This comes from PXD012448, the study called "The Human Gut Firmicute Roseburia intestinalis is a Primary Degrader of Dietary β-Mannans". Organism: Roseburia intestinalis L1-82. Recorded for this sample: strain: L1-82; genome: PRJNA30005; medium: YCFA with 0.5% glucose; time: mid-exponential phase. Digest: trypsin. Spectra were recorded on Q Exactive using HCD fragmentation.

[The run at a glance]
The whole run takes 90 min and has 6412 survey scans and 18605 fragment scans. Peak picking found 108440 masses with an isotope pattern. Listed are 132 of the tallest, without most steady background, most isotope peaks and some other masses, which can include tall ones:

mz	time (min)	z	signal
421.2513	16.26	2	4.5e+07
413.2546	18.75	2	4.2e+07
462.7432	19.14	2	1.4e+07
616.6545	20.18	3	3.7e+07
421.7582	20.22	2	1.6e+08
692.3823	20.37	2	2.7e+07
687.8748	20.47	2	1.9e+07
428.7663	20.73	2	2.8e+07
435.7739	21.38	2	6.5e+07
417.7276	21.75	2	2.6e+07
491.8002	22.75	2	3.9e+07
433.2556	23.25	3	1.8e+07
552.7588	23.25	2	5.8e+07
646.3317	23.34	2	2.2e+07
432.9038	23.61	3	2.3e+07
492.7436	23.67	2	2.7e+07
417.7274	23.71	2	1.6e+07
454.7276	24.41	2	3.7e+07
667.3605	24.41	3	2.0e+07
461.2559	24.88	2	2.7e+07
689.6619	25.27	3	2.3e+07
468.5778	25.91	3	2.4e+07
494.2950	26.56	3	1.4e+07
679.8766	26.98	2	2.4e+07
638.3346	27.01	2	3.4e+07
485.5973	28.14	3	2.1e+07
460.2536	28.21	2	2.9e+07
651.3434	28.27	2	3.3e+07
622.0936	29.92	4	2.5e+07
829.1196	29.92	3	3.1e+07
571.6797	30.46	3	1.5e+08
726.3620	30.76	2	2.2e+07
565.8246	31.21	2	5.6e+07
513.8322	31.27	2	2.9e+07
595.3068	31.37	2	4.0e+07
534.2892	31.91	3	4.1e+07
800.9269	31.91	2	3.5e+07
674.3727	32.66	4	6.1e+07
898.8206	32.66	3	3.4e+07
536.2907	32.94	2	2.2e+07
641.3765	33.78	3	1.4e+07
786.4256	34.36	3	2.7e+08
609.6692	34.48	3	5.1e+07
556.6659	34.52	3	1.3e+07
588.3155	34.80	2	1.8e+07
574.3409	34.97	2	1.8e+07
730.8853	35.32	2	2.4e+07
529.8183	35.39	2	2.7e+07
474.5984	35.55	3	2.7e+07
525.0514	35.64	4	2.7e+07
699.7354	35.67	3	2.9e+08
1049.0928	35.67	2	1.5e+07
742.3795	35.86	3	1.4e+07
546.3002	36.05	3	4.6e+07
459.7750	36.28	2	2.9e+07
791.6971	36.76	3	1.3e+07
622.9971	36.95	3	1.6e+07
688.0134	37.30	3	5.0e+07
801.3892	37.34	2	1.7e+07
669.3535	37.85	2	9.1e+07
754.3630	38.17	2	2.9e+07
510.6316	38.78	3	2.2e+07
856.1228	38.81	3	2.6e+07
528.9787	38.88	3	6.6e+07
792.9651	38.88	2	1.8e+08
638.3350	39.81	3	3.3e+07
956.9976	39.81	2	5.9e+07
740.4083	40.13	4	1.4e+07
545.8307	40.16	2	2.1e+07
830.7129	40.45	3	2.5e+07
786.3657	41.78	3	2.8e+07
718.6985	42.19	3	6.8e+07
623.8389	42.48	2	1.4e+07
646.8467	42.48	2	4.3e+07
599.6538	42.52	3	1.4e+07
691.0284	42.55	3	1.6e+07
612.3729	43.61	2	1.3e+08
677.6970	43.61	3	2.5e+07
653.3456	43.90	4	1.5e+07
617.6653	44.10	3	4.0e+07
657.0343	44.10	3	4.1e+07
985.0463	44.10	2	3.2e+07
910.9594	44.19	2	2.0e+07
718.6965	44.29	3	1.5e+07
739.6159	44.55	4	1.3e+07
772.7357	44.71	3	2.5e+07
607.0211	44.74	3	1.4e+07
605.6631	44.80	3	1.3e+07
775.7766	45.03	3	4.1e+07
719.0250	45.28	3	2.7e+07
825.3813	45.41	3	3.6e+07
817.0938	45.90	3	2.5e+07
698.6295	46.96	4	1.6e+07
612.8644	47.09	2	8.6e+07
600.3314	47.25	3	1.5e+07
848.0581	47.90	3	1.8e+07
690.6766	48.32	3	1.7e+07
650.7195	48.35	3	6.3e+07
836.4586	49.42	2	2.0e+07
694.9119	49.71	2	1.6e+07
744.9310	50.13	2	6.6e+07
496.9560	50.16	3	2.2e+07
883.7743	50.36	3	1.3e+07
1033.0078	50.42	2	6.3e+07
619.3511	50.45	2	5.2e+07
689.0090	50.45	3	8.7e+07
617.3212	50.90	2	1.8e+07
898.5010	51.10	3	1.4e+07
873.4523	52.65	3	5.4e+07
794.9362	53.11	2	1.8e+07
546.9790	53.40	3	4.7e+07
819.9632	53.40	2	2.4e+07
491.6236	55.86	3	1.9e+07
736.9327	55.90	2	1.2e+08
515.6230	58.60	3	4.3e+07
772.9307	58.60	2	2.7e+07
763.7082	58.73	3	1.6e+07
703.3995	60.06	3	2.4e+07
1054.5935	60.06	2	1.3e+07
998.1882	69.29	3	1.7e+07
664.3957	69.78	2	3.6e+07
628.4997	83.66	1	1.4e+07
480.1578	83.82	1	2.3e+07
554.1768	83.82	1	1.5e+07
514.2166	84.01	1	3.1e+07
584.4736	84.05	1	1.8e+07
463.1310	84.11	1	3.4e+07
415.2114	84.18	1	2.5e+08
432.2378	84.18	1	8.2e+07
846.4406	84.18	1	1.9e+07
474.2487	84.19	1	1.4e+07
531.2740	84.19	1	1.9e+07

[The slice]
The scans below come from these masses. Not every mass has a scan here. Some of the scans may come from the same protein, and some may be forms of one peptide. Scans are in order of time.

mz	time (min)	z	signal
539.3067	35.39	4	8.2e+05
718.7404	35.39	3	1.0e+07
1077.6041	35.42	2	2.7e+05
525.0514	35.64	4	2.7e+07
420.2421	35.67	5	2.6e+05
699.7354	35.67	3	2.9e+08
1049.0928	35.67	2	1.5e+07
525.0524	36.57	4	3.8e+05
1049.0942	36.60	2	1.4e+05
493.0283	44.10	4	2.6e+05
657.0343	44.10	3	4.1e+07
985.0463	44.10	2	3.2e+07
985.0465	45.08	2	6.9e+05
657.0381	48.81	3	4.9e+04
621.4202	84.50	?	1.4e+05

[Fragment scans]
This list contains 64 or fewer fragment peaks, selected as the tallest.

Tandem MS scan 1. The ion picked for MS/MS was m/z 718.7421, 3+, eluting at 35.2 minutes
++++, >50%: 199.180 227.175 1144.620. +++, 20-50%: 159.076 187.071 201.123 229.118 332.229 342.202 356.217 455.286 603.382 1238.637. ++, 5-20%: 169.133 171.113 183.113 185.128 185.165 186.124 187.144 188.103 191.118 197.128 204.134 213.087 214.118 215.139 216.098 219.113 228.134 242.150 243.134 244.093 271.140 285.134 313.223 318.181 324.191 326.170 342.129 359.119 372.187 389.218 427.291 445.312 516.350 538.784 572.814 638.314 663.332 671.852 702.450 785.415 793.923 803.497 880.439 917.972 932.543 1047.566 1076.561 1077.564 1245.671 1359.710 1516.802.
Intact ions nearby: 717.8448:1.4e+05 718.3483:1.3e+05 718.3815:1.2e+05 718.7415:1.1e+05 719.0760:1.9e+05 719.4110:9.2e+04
Likeliest peptide: LIEVIAGVNTPDETVSAIKK(+57.02) (0.70)
Source protein: 3-hydroxybutyryl-CoA dehydrogenase (hbd, A0AAQ2UA55), if the peptide is right
Interpreted peaks: 204.13 y(1); 332.23 y(2); 445.31 y(3); 516.35 y(4); 603.38 y(5); 702.45 y(6); 803.50 y(7); 932.54 y(8); 1047.57 y(9); 1144.62 y(10); 572.81 y(10)++; 1245.67 y(11); 1359.71 y(12); 793.92 y(15)++; 227.18 b(2); 356.22 b(3); 455.29 b(4); 186.12 y(1)-H2O; 785.42 y(15)-NH3++; 199.18 a(2); 427.29 a(4); 159.08 SA internal; 183.11 TV-H2O internal; 185.13 IA internal; 188.10 NT-CO internal; 201.12 TV internal; 213.09 PD internal; 214.12 VN internal; 215.14 IE-CO internal; 216.10 NT internal; 228.13 AGV internal; 229.12 EV internal; 242.15 IAG internal; 243.13 IE internal; 271.14 GVN internal; 313.22 AIK internal; 324.19 IEV-H2O internal; 342.13 PDE internal; 342.20 IEV internal; 372.19 GVNT internal

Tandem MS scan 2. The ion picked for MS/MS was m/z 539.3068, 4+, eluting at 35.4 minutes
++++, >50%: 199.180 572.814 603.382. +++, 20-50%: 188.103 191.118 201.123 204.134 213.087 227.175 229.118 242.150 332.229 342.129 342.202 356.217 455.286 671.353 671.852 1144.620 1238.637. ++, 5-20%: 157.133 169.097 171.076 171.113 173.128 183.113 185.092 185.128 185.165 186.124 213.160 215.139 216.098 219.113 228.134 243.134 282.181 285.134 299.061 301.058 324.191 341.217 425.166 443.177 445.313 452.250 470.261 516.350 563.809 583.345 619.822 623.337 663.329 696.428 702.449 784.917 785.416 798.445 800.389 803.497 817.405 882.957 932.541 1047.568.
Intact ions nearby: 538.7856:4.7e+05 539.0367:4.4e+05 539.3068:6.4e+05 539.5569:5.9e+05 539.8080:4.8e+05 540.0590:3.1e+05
Likeliest peptide: LIEVIAGVNTPDETVSAIKK(+57.02) (0.40); alternatively LIEVIAGVNTPDETVSAIK(+57.02)K (0.35)
Localization is not certain.
Source protein: 3-hydroxybutyryl-CoA dehydrogenase (hbd, A0AAQ2UA55), if the peptide is right
Interpreted peaks for the leading candidate: 204.13 y(1); 332.23 y(2); 445.31 y(3); 516.35 y(4); 603.38 y(5); 702.45 y(6); 803.50 y(7); 932.54 y(8); 1047.57 y(9); 1144.62 y(10); 572.81 y(10)++; 623.34 y(11)++; 227.18 b(2); 356.22 b(3); 455.29 b(4); 696.43 b(7); 186.12 y(1)-H2O; 563.81 y(10)-H2O++; 671.35 y(12)-H2O++; 671.85 y(12)-NH3++; 784.92 y(15)-H2O++; 785.42 y(15)-NH3++; 199.18 a(2); 157.13 IA-CO internal; 173.13 TV-CO internal; 183.11 TV-H2O internal; 185.09 PD-CO internal; 185.13 IA internal; 185.17 VI-CO internal; 188.10 NT-CO internal; 201.12 TV internal; 213.09 PD internal; 213.16 VI internal; 215.14 IE-CO internal; 216.10 NT internal; 228.13 AGV internal; 229.12 EV internal; 242.15 IAG internal; 243.13 IE internal; 324.19 IEV-H2O internal; 341.22 VIAG internal; 342.13 PDE internal; 342.20 IEV internal; 443.18 TPDE internal

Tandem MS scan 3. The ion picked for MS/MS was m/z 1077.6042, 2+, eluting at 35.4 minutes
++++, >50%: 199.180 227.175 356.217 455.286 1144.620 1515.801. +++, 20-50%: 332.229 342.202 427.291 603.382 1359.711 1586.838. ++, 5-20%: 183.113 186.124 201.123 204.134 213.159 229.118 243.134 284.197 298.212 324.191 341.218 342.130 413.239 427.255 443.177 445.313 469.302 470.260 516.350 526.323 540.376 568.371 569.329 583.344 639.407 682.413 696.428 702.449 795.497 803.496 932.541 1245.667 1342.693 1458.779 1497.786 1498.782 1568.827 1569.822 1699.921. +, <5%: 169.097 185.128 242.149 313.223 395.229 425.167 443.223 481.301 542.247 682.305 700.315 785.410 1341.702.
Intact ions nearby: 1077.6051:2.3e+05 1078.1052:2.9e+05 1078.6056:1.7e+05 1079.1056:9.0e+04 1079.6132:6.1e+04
Likeliest peptide: LIEVIAGVNTPDETVSAIKK(+57.02) (0.60); alternatively LIEVIAGVNTPDETVSAIK(+57.02)K (0.15)
Localization is not certain.
Source protein: 3-hydroxybutyryl-CoA dehydrogenase (hbd, A0AAQ2UA55), if the peptide is right
Interpreted peaks for the leading candidate: 204.13 y(1); 332.23 y(2); 445.31 y(3); 516.35 y(4); 603.38 y(5); 702.45 y(6); 803.50 y(7); 932.54 y(8); 1144.62 y(10); 1245.67 y(11); 1359.71 y(12); 1458.78 y(13); 1515.80 y(14); 1586.84 y(15); 1699.92 y(16); 227.18 b(2); 356.22 b(3); 455.29 b(4); 568.37 b(5); 639.41 b(6); 696.43 b(7); 795.50 b(8); 186.12 y(1)-H2O; 1341.70 y(12)-H2O; 1342.69 y(12)-NH3; 1497.79 y(14)-H2O; 1498.78 y(14)-NH3; 1568.83 y(15)-H2O; 1569.82 y(15)-NH3; 785.41 y(15)-NH3++; 199.18 a(2); 427.29 a(4); 540.38 a(5); 183.11 TV-H2O internal; 185.13 IA internal; 201.12 TV internal; 213.16 VI internal; 229.12 EV internal; 242.15 IAG internal; 243.13 IE internal; 284.20 VIA internal; 313.22 AIK internal; 324.19 IEV-H2O internal; 341.22 VIAG internal; 342.13 PDE internal; 342.20 IEV internal; 413.24 EVIA internal; 443.18 TPDE internal; 542.25 PDETV internal

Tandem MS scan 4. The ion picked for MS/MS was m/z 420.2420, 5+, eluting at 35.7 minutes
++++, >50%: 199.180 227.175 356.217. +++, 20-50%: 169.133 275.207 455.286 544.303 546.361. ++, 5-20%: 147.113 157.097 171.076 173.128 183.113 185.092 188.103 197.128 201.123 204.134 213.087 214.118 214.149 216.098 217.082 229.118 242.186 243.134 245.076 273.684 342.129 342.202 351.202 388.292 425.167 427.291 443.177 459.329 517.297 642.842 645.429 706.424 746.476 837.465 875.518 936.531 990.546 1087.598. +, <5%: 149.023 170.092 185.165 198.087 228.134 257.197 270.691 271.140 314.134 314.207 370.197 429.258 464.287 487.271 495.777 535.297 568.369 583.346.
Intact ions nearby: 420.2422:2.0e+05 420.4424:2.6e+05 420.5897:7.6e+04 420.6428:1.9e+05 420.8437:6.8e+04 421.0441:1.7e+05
Likeliest peptide: LIEVIAGVNTPDETVSAIKK (0.99)
Source protein: 3-hydroxybutyryl-CoA dehydrogenase (hbd, A0AAQ2UA55)
Interpreted peaks: 147.11 y(1); 275.21 y(2); 388.29 y(3); 459.33 y(4); 546.36 y(5); 273.68 y(5)++; 645.43 y(6); 746.48 y(7); 875.52 y(8); 990.55 y(9); 495.78 y(9)++; 1087.60 y(10); 544.30 y(10)++; 227.18 b(2); 356.22 b(3); 455.29 b(4); 568.37 b(5); 257.20 y(2)-H2O; 429.26 y(8)-H2O++; 535.30 y(10)-H2O++; 642.84 y(12)-H2O++; 199.18 a(2); 427.29 a(4); 157.10 GV internal; 173.13 TV-CO internal; 183.11 TV-H2O internal; 185.09 PD-CO internal; 188.10 NT-CO internal; 198.09 NT-H2O internal; 201.12 TV internal; 213.09 PD internal; 214.12 VN internal; 216.10 NT internal; 217.08 DE-CO internal; 228.13 AGV internal; 229.12 EV internal; 242.19 IK internal; 243.13 IE internal; 245.08 DE internal; 271.14 GVN internal; 314.13 TPD internal; 342.13 PDE internal; 342.20 IEV internal; 443.18 TPDE internal

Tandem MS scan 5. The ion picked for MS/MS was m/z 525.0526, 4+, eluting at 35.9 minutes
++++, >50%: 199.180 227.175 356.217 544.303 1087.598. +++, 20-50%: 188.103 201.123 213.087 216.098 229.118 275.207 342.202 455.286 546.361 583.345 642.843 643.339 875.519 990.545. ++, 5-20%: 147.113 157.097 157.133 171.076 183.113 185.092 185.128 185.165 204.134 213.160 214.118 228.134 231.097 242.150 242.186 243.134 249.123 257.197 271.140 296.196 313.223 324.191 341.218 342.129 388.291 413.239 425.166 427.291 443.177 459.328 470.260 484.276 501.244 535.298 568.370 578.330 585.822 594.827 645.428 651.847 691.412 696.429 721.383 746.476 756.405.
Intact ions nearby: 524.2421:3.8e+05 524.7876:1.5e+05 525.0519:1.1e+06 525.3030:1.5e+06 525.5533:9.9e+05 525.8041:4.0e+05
Same neutral mass as scan 4, at another charge and at about the same time. Shared peaks include scan 4's y(4), y(5), y(6), y(7), y(8), y(9), y(10) and y(10)++.
Likeliest peptide: LIEVIAGVNTPDETVSAIKK (0.99)
Source protein: 3-hydroxybutyryl-CoA dehydrogenase (hbd, A0AAQ2UA55)
Interpreted peaks: 147.11 y(1); 275.21 y(2); 388.29 y(3); 459.33 y(4); 546.36 y(5); 645.43 y(6); 746.48 y(7); 875.52 y(8); 990.55 y(9); 1087.60 y(10); 544.30 y(10)++; 594.83 y(11)++; 651.85 y(12)++; 227.18 b(2); 356.22 b(3); 455.29 b(4); 568.37 b(5); 696.43 b(7); 257.20 y(2)-H2O; 535.30 y(10)-H2O++; 585.82 y(11)-H2O++; 642.84 y(12)-H2O++; 643.34 y(12)-NH3++; 721.38 y(14)-NH3++; 756.41 y(15)-H2O++; 199.18 a(2); 427.29 a(4); 157.10 GV internal; 157.13 IA-CO internal; 183.11 TV-H2O internal; 185.09 PD-CO internal; 185.13 IA internal; 185.17 VI-CO internal; 188.10 NT-CO internal; 201.12 TV internal; 213.09 PD internal; 213.16 VI internal; 214.12 VN internal; 216.10 NT internal; 228.13 AGV internal; 229.12 EV internal; 231.10 ET internal; 242.15 IAG internal; 242.19 IK internal; 243.13 IE internal; 271.14 GVN internal; 313.22 AIK internal; 324.19 IEV-H2O internal; 341.22 VIAG internal; 342.13 PDE internal; 342.20 IEV internal; 413.24 EVIA internal; 443.18 TPDE internal

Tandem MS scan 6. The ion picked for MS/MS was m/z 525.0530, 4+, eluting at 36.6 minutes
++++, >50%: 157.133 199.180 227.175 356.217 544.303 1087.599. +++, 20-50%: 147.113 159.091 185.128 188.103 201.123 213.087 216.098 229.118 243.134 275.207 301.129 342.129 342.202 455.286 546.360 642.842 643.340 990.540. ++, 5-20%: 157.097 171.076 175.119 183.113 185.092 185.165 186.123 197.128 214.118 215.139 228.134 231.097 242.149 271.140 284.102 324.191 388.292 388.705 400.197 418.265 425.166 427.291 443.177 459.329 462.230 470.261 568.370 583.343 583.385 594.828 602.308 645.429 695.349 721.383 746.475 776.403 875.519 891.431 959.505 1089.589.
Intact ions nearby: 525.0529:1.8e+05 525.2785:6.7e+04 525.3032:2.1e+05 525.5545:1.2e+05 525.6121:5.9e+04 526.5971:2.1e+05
The same precursor as scan 5. Shared peaks include scan 5's y(5), y(6), y(7), y(8), y(9), y(10), y(10)++ and y(11)++.
Likeliest peptide: LIEVIAGVNTPDETVSAIKK (0.99)
Source protein: 3-hydroxybutyryl-CoA dehydrogenase (hbd, A0AAQ2UA55)
Interpreted peaks: 147.11 y(1); 275.21 y(2); 388.29 y(3); 459.33 y(4); 546.36 y(5); 645.43 y(6); 746.48 y(7); 875.52 y(8); 990.54 y(9); 1087.60 y(10); 544.30 y(10)++; 594.83 y(11)++; 227.18 b(2); 356.22 b(3); 455.29 b(4); 568.37 b(5); 642.84 y(12)-H2O++; 643.34 y(12)-NH3++; 721.38 y(14)-NH3++; 199.18 a(2); 427.29 a(4); 157.10 GV internal; 157.13 IA-CO internal; 183.11 TV-H2O internal; 185.09 PD-CO internal; 185.13 IA internal; 186.12 VN-CO internal; 188.10 NT-CO internal; 201.12 TV internal; 213.09 PD internal; 214.12 VN internal; 215.14 IE-CO internal; 216.10 NT internal; 228.13 AGV internal; 229.12 EV internal; 231.10 ET internal; 242.15 IAG internal; 243.13 IE internal; 271.14 GVN internal; 324.19 IEV-H2O internal; 342.13 PDE internal; 342.20 IEV internal; 443.18 TPDE internal

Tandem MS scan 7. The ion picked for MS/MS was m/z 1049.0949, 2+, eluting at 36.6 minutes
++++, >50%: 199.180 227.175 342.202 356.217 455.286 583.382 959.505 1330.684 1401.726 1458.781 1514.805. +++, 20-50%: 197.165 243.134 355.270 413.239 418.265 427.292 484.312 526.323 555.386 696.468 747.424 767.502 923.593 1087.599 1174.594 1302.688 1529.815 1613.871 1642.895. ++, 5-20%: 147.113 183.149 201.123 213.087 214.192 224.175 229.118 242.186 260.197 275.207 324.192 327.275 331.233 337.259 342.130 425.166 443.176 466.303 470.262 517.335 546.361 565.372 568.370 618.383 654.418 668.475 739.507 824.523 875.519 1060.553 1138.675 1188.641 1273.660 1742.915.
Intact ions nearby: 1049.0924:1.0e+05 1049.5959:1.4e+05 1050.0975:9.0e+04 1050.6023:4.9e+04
The same neutral mass as scan 4, at another charge. Shared peaks include that scan's b(3), b(4), b(5), y(1), y(2), y(5), y(8) and y(10).
Likeliest peptide: LIEVIAGVNTPDETVSAIKK (0.99)
Source protein: 3-hydroxybutyryl-CoA dehydrogenase (hbd, A0AAQ2UA55)
Interpreted peaks: 147.11 y(1); 275.21 y(2); 546.36 y(5); 875.52 y(8); 1087.60 y(10); 1188.64 y(11); 1302.69 y(12); 1458.78 y(14); 1529.82 y(15); 1642.90 y(16); 227.18 b(2); 356.22 b(3); 455.29 b(4); 568.37 b(5); 199.18 a(2); 427.29 a(4); 324.19 IEV-H2O internal; 342.13 PDE internal; 342.20 IEV internal; 413.24 EVIA internal; 443.18 TPDE internal

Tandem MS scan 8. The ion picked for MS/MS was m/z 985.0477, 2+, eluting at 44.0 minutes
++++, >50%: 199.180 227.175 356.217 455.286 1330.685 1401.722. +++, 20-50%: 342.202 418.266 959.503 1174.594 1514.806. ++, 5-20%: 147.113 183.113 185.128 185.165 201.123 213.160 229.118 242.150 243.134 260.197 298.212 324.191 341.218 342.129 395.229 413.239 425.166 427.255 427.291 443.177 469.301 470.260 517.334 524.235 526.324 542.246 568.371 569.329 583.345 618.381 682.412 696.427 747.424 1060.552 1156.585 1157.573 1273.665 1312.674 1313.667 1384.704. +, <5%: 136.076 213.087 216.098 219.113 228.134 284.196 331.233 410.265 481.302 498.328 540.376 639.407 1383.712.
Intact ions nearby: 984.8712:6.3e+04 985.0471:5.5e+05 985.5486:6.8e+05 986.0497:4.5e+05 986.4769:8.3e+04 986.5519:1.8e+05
Relative to scan 4, the neutral mass is about 128.09 Da lighter. Recurring here: that scan's b(2), b(3), b(4), b(5) and y(1). Shifted by that mass: scan 4's y(3) to 260.20 (y(2) here), y(4) to 331.23 (y(3) here), y(5) to 418.27 (y(4) here), y(6) to 517.33 (y(5) here), y(7) to 618.38 (y(6) here).
Likeliest peptide: LIEVIAGVNTPDETVSAIK (0.99)
Source protein: 3-hydroxybutyryl-CoA dehydrogenase (hbd, A0AAQ2UA55)
Interpreted peaks: 147.11 y(1); 260.20 y(2); 331.23 y(3); 418.27 y(4); 517.33 y(5); 618.38 y(6); 747.42 y(7); 959.50 y(9); 1060.55 y(10); 1174.59 y(11); 1273.67 y(12); 1330.69 y(13); 1401.72 y(14); 1514.81 y(15); 227.18 b(2); 356.22 b(3); 455.29 b(4); 568.37 b(5); 639.41 b(6); 696.43 b(7); 1156.59 y(11)-H2O; 1157.57 y(11)-NH3; 1312.67 y(13)-H2O; 1313.67 y(13)-NH3; 1383.71 y(14)-H2O; 1384.70 y(14)-NH3; 199.18 a(2); 427.29 a(4); 540.38 a(5); 183.11 TV-H2O internal; 185.13 IA internal; 185.17 VI-CO internal; 201.12 TV internal; 213.09 PD internal; 213.16 VI internal; 216.10 NT internal; 228.13 AGV internal; 229.12 EV internal; 242.15 IAG internal; 243.13 IE internal; 284.20 VIA internal; 324.19 IEV-H2O internal; 341.22 VIAG internal; 342.13 PDE internal; 342.20 IEV internal; 413.24 EVIA internal; 443.18 TPDE internal; 542.25 PDETV internal

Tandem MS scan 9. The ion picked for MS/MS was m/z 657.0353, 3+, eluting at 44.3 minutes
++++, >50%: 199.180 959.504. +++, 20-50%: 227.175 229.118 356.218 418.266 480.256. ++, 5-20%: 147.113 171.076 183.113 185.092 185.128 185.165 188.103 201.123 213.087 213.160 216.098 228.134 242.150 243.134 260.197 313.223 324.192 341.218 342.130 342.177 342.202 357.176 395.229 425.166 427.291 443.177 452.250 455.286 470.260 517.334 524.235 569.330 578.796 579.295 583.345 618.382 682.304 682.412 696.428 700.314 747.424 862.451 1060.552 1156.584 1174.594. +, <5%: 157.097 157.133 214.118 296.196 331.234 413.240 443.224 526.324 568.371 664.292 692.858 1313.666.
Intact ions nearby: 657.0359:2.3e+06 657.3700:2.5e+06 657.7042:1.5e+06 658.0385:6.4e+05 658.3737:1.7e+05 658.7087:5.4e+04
The same neutral mass as scan 8, at another charge and at about the same time. Shared peaks include scan 8's y(3), y(4), y(5), y(6), y(7), y(9), y(10) and y(11).
Likeliest peptide: LIEVIAGVNTPDETVSAIK (0.99)
Source protein: 3-hydroxybutyryl-CoA dehydrogenase (hbd, A0AAQ2UA55)
Interpreted peaks: 147.11 y(1); 260.20 y(2); 331.23 y(3); 418.27 y(4); 517.33 y(5); 618.38 y(6); 747.42 y(7); 862.45 y(8); 959.50 y(9); 480.26 y(9)++; 1060.55 y(10); 1174.59 y(11); 227.18 b(2); 356.22 b(3); 455.29 b(4); 568.37 b(5); 696.43 b(7); 313.22 y(3)-H2O; 201.12 y(4)-NH3++; 1156.58 y(11)-H2O; 578.80 y(11)-H2O++; 1313.67 y(13)-NH3; 692.86 y(14)-NH3++; 199.18 a(2); 427.29 a(4); 157.10 GV internal; 157.13 IA-CO internal; 185.09 PD-CO internal; 185.13 IA internal; 185.17 VI-CO internal; 188.10 NT-CO internal; 213.09 PD internal; 213.16 VI internal; 214.12 VN internal; 216.10 NT internal; 228.13 AGV internal; 229.12 EV internal; 242.15 IAG internal; 243.13 IE internal; 324.19 IEV-H2O internal; 341.22 VIAG internal; 342.13 PDE internal; 342.18 AGVN internal; 342.20 IEV internal; 413.24 EVIA internal; 443.18 TPDE internal; 579.30 y(11)-H2O++ iso1

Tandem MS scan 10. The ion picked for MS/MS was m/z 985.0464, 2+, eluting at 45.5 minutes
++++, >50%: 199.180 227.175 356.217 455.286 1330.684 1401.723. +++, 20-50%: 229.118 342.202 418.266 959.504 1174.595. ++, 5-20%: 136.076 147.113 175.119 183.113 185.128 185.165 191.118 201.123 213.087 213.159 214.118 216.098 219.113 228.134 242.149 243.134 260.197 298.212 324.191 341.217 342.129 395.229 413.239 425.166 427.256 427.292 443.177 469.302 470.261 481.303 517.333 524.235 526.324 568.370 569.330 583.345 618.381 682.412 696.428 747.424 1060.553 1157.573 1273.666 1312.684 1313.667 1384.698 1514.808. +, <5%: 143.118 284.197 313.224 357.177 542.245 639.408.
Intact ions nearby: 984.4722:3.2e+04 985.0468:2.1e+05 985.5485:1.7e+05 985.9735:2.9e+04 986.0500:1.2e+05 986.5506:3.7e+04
The same precursor as scan 8. The peaks in common include scan 8's y(7), y(9), y(10), y(11), y(12), y(13), y(14) and y(15).
Likeliest peptide: LIEVIAGVNTPDETVSAIK (0.99)
Source protein: 3-hydroxybutyryl-CoA dehydrogenase (hbd, A0AAQ2UA55)
Interpreted peaks: 147.11 y(1); 260.20 y(2); 418.27 y(4); 517.33 y(5); 618.38 y(6); 747.42 y(7); 959.50 y(9); 1060.55 y(10); 1174.60 y(11); 1273.67 y(12); 1330.68 y(13); 1401.72 y(14); 1514.81 y(15); 227.18 b(2); 356.22 b(3); 455.29 b(4); 568.37 b(5); 639.41 b(6); 696.43 b(7); 313.22 y(3)-H2O; 1157.57 y(11)-NH3; 1312.68 y(13)-H2O; 1313.67 y(13)-NH3; 1384.70 y(14)-NH3; 199.18 a(2); 427.29 a(4); 183.11 TV-H2O internal; 185.13 IA internal; 185.17 VI-CO internal; 201.12 TV internal; 213.09 PD internal; 213.16 VI internal; 214.12 VN internal; 216.10 NT internal; 228.13 AGV internal; 229.12 EV internal; 242.15 IAG internal; 243.13 IE internal; 284.20 VIA internal; 324.19 IEV-H2O internal; 341.22 VIAG internal; 342.13 PDE internal; 342.20 IEV internal; 413.24 EVIA internal; 443.18 TPDE internal; 542.25 PDETV internal

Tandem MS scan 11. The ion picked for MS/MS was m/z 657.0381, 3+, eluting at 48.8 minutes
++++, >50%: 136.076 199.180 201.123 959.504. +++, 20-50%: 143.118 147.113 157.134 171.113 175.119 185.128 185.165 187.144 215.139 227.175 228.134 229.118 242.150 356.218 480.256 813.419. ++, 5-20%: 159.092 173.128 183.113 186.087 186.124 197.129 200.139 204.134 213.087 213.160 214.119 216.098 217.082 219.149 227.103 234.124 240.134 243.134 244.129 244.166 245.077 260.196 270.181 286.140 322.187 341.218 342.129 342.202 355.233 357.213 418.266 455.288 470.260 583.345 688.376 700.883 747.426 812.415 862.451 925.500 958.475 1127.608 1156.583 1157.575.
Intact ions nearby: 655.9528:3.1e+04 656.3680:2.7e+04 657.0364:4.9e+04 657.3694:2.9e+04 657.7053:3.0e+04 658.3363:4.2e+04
The same precursor as scan 9, but 4 min later. The peaks in common include that scan's b(4), y(1), y(2), y(4), y(7), y(8), y(9) and y(9)++.
Likeliest peptide: LIEVIAGVNTPDETVSAIK (0.99)
Source protein: 3-hydroxybutyryl-CoA dehydrogenase (hbd, A0AAQ2UA55)
Interpreted peaks: 147.11 y(1); 260.20 y(2); 418.27 y(4); 747.43 y(7); 862.45 y(8); 959.50 y(9); 480.26 y(9)++; 227.18 b(2); 356.22 b(3); 455.29 b(4); 201.12 y(4)-NH3++; 1156.58 y(11)-H2O; 1157.58 y(11)-NH3; 199.18 a(2); 228.13 AGV internal; 242.15 IAG internal; 341.22 VIAG internal; 342.13 PDE internal; 342.20 IEV internal

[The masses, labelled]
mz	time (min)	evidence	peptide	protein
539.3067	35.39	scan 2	LIEVIAGVNTPDETVSAIKK(+57.02) (only a guess)	hbd, if the peptide is right
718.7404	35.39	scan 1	LIEVIAGVNTPDETVSAIKK(+57.02) (uncertain)	hbd, if the peptide is right
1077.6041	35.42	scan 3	LIEVIAGVNTPDETVSAIKK(+57.02) (uncertain)	hbd, if the peptide is right
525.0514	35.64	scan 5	LIEVIAGVNTPDETVSAIKK	hbd
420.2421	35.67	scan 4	LIEVIAGVNTPDETVSAIKK	hbd
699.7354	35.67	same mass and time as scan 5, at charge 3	LIEVIAGVNTPDETVSAIKK	hbd
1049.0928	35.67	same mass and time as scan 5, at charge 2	LIEVIAGVNTPDETVSAIKK	hbd
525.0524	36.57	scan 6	LIEVIAGVNTPDETVSAIKK	hbd
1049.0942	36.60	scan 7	LIEVIAGVNTPDETVSAIKK	hbd
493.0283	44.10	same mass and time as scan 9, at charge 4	LIEVIAGVNTPDETVSAIK	hbd
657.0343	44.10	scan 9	LIEVIAGVNTPDETVSAIK	hbd
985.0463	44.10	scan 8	LIEVIAGVNTPDETVSAIK	hbd
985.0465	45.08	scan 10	LIEVIAGVNTPDETVSAIK	hbd
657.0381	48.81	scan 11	LIEVIAGVNTPDETVSAIK	hbd
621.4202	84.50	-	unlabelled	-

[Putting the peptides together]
- Scans 4, 5, 6, 7, 8, 9, 10 and 11: 2 peptides of 3-hydroxybutyryl-CoA dehydrogenase (hbd, A0AAQ2UA55). These scans cover residues 146-165 of its 290 residues. Scans 1, 2 and 3 may belong here too.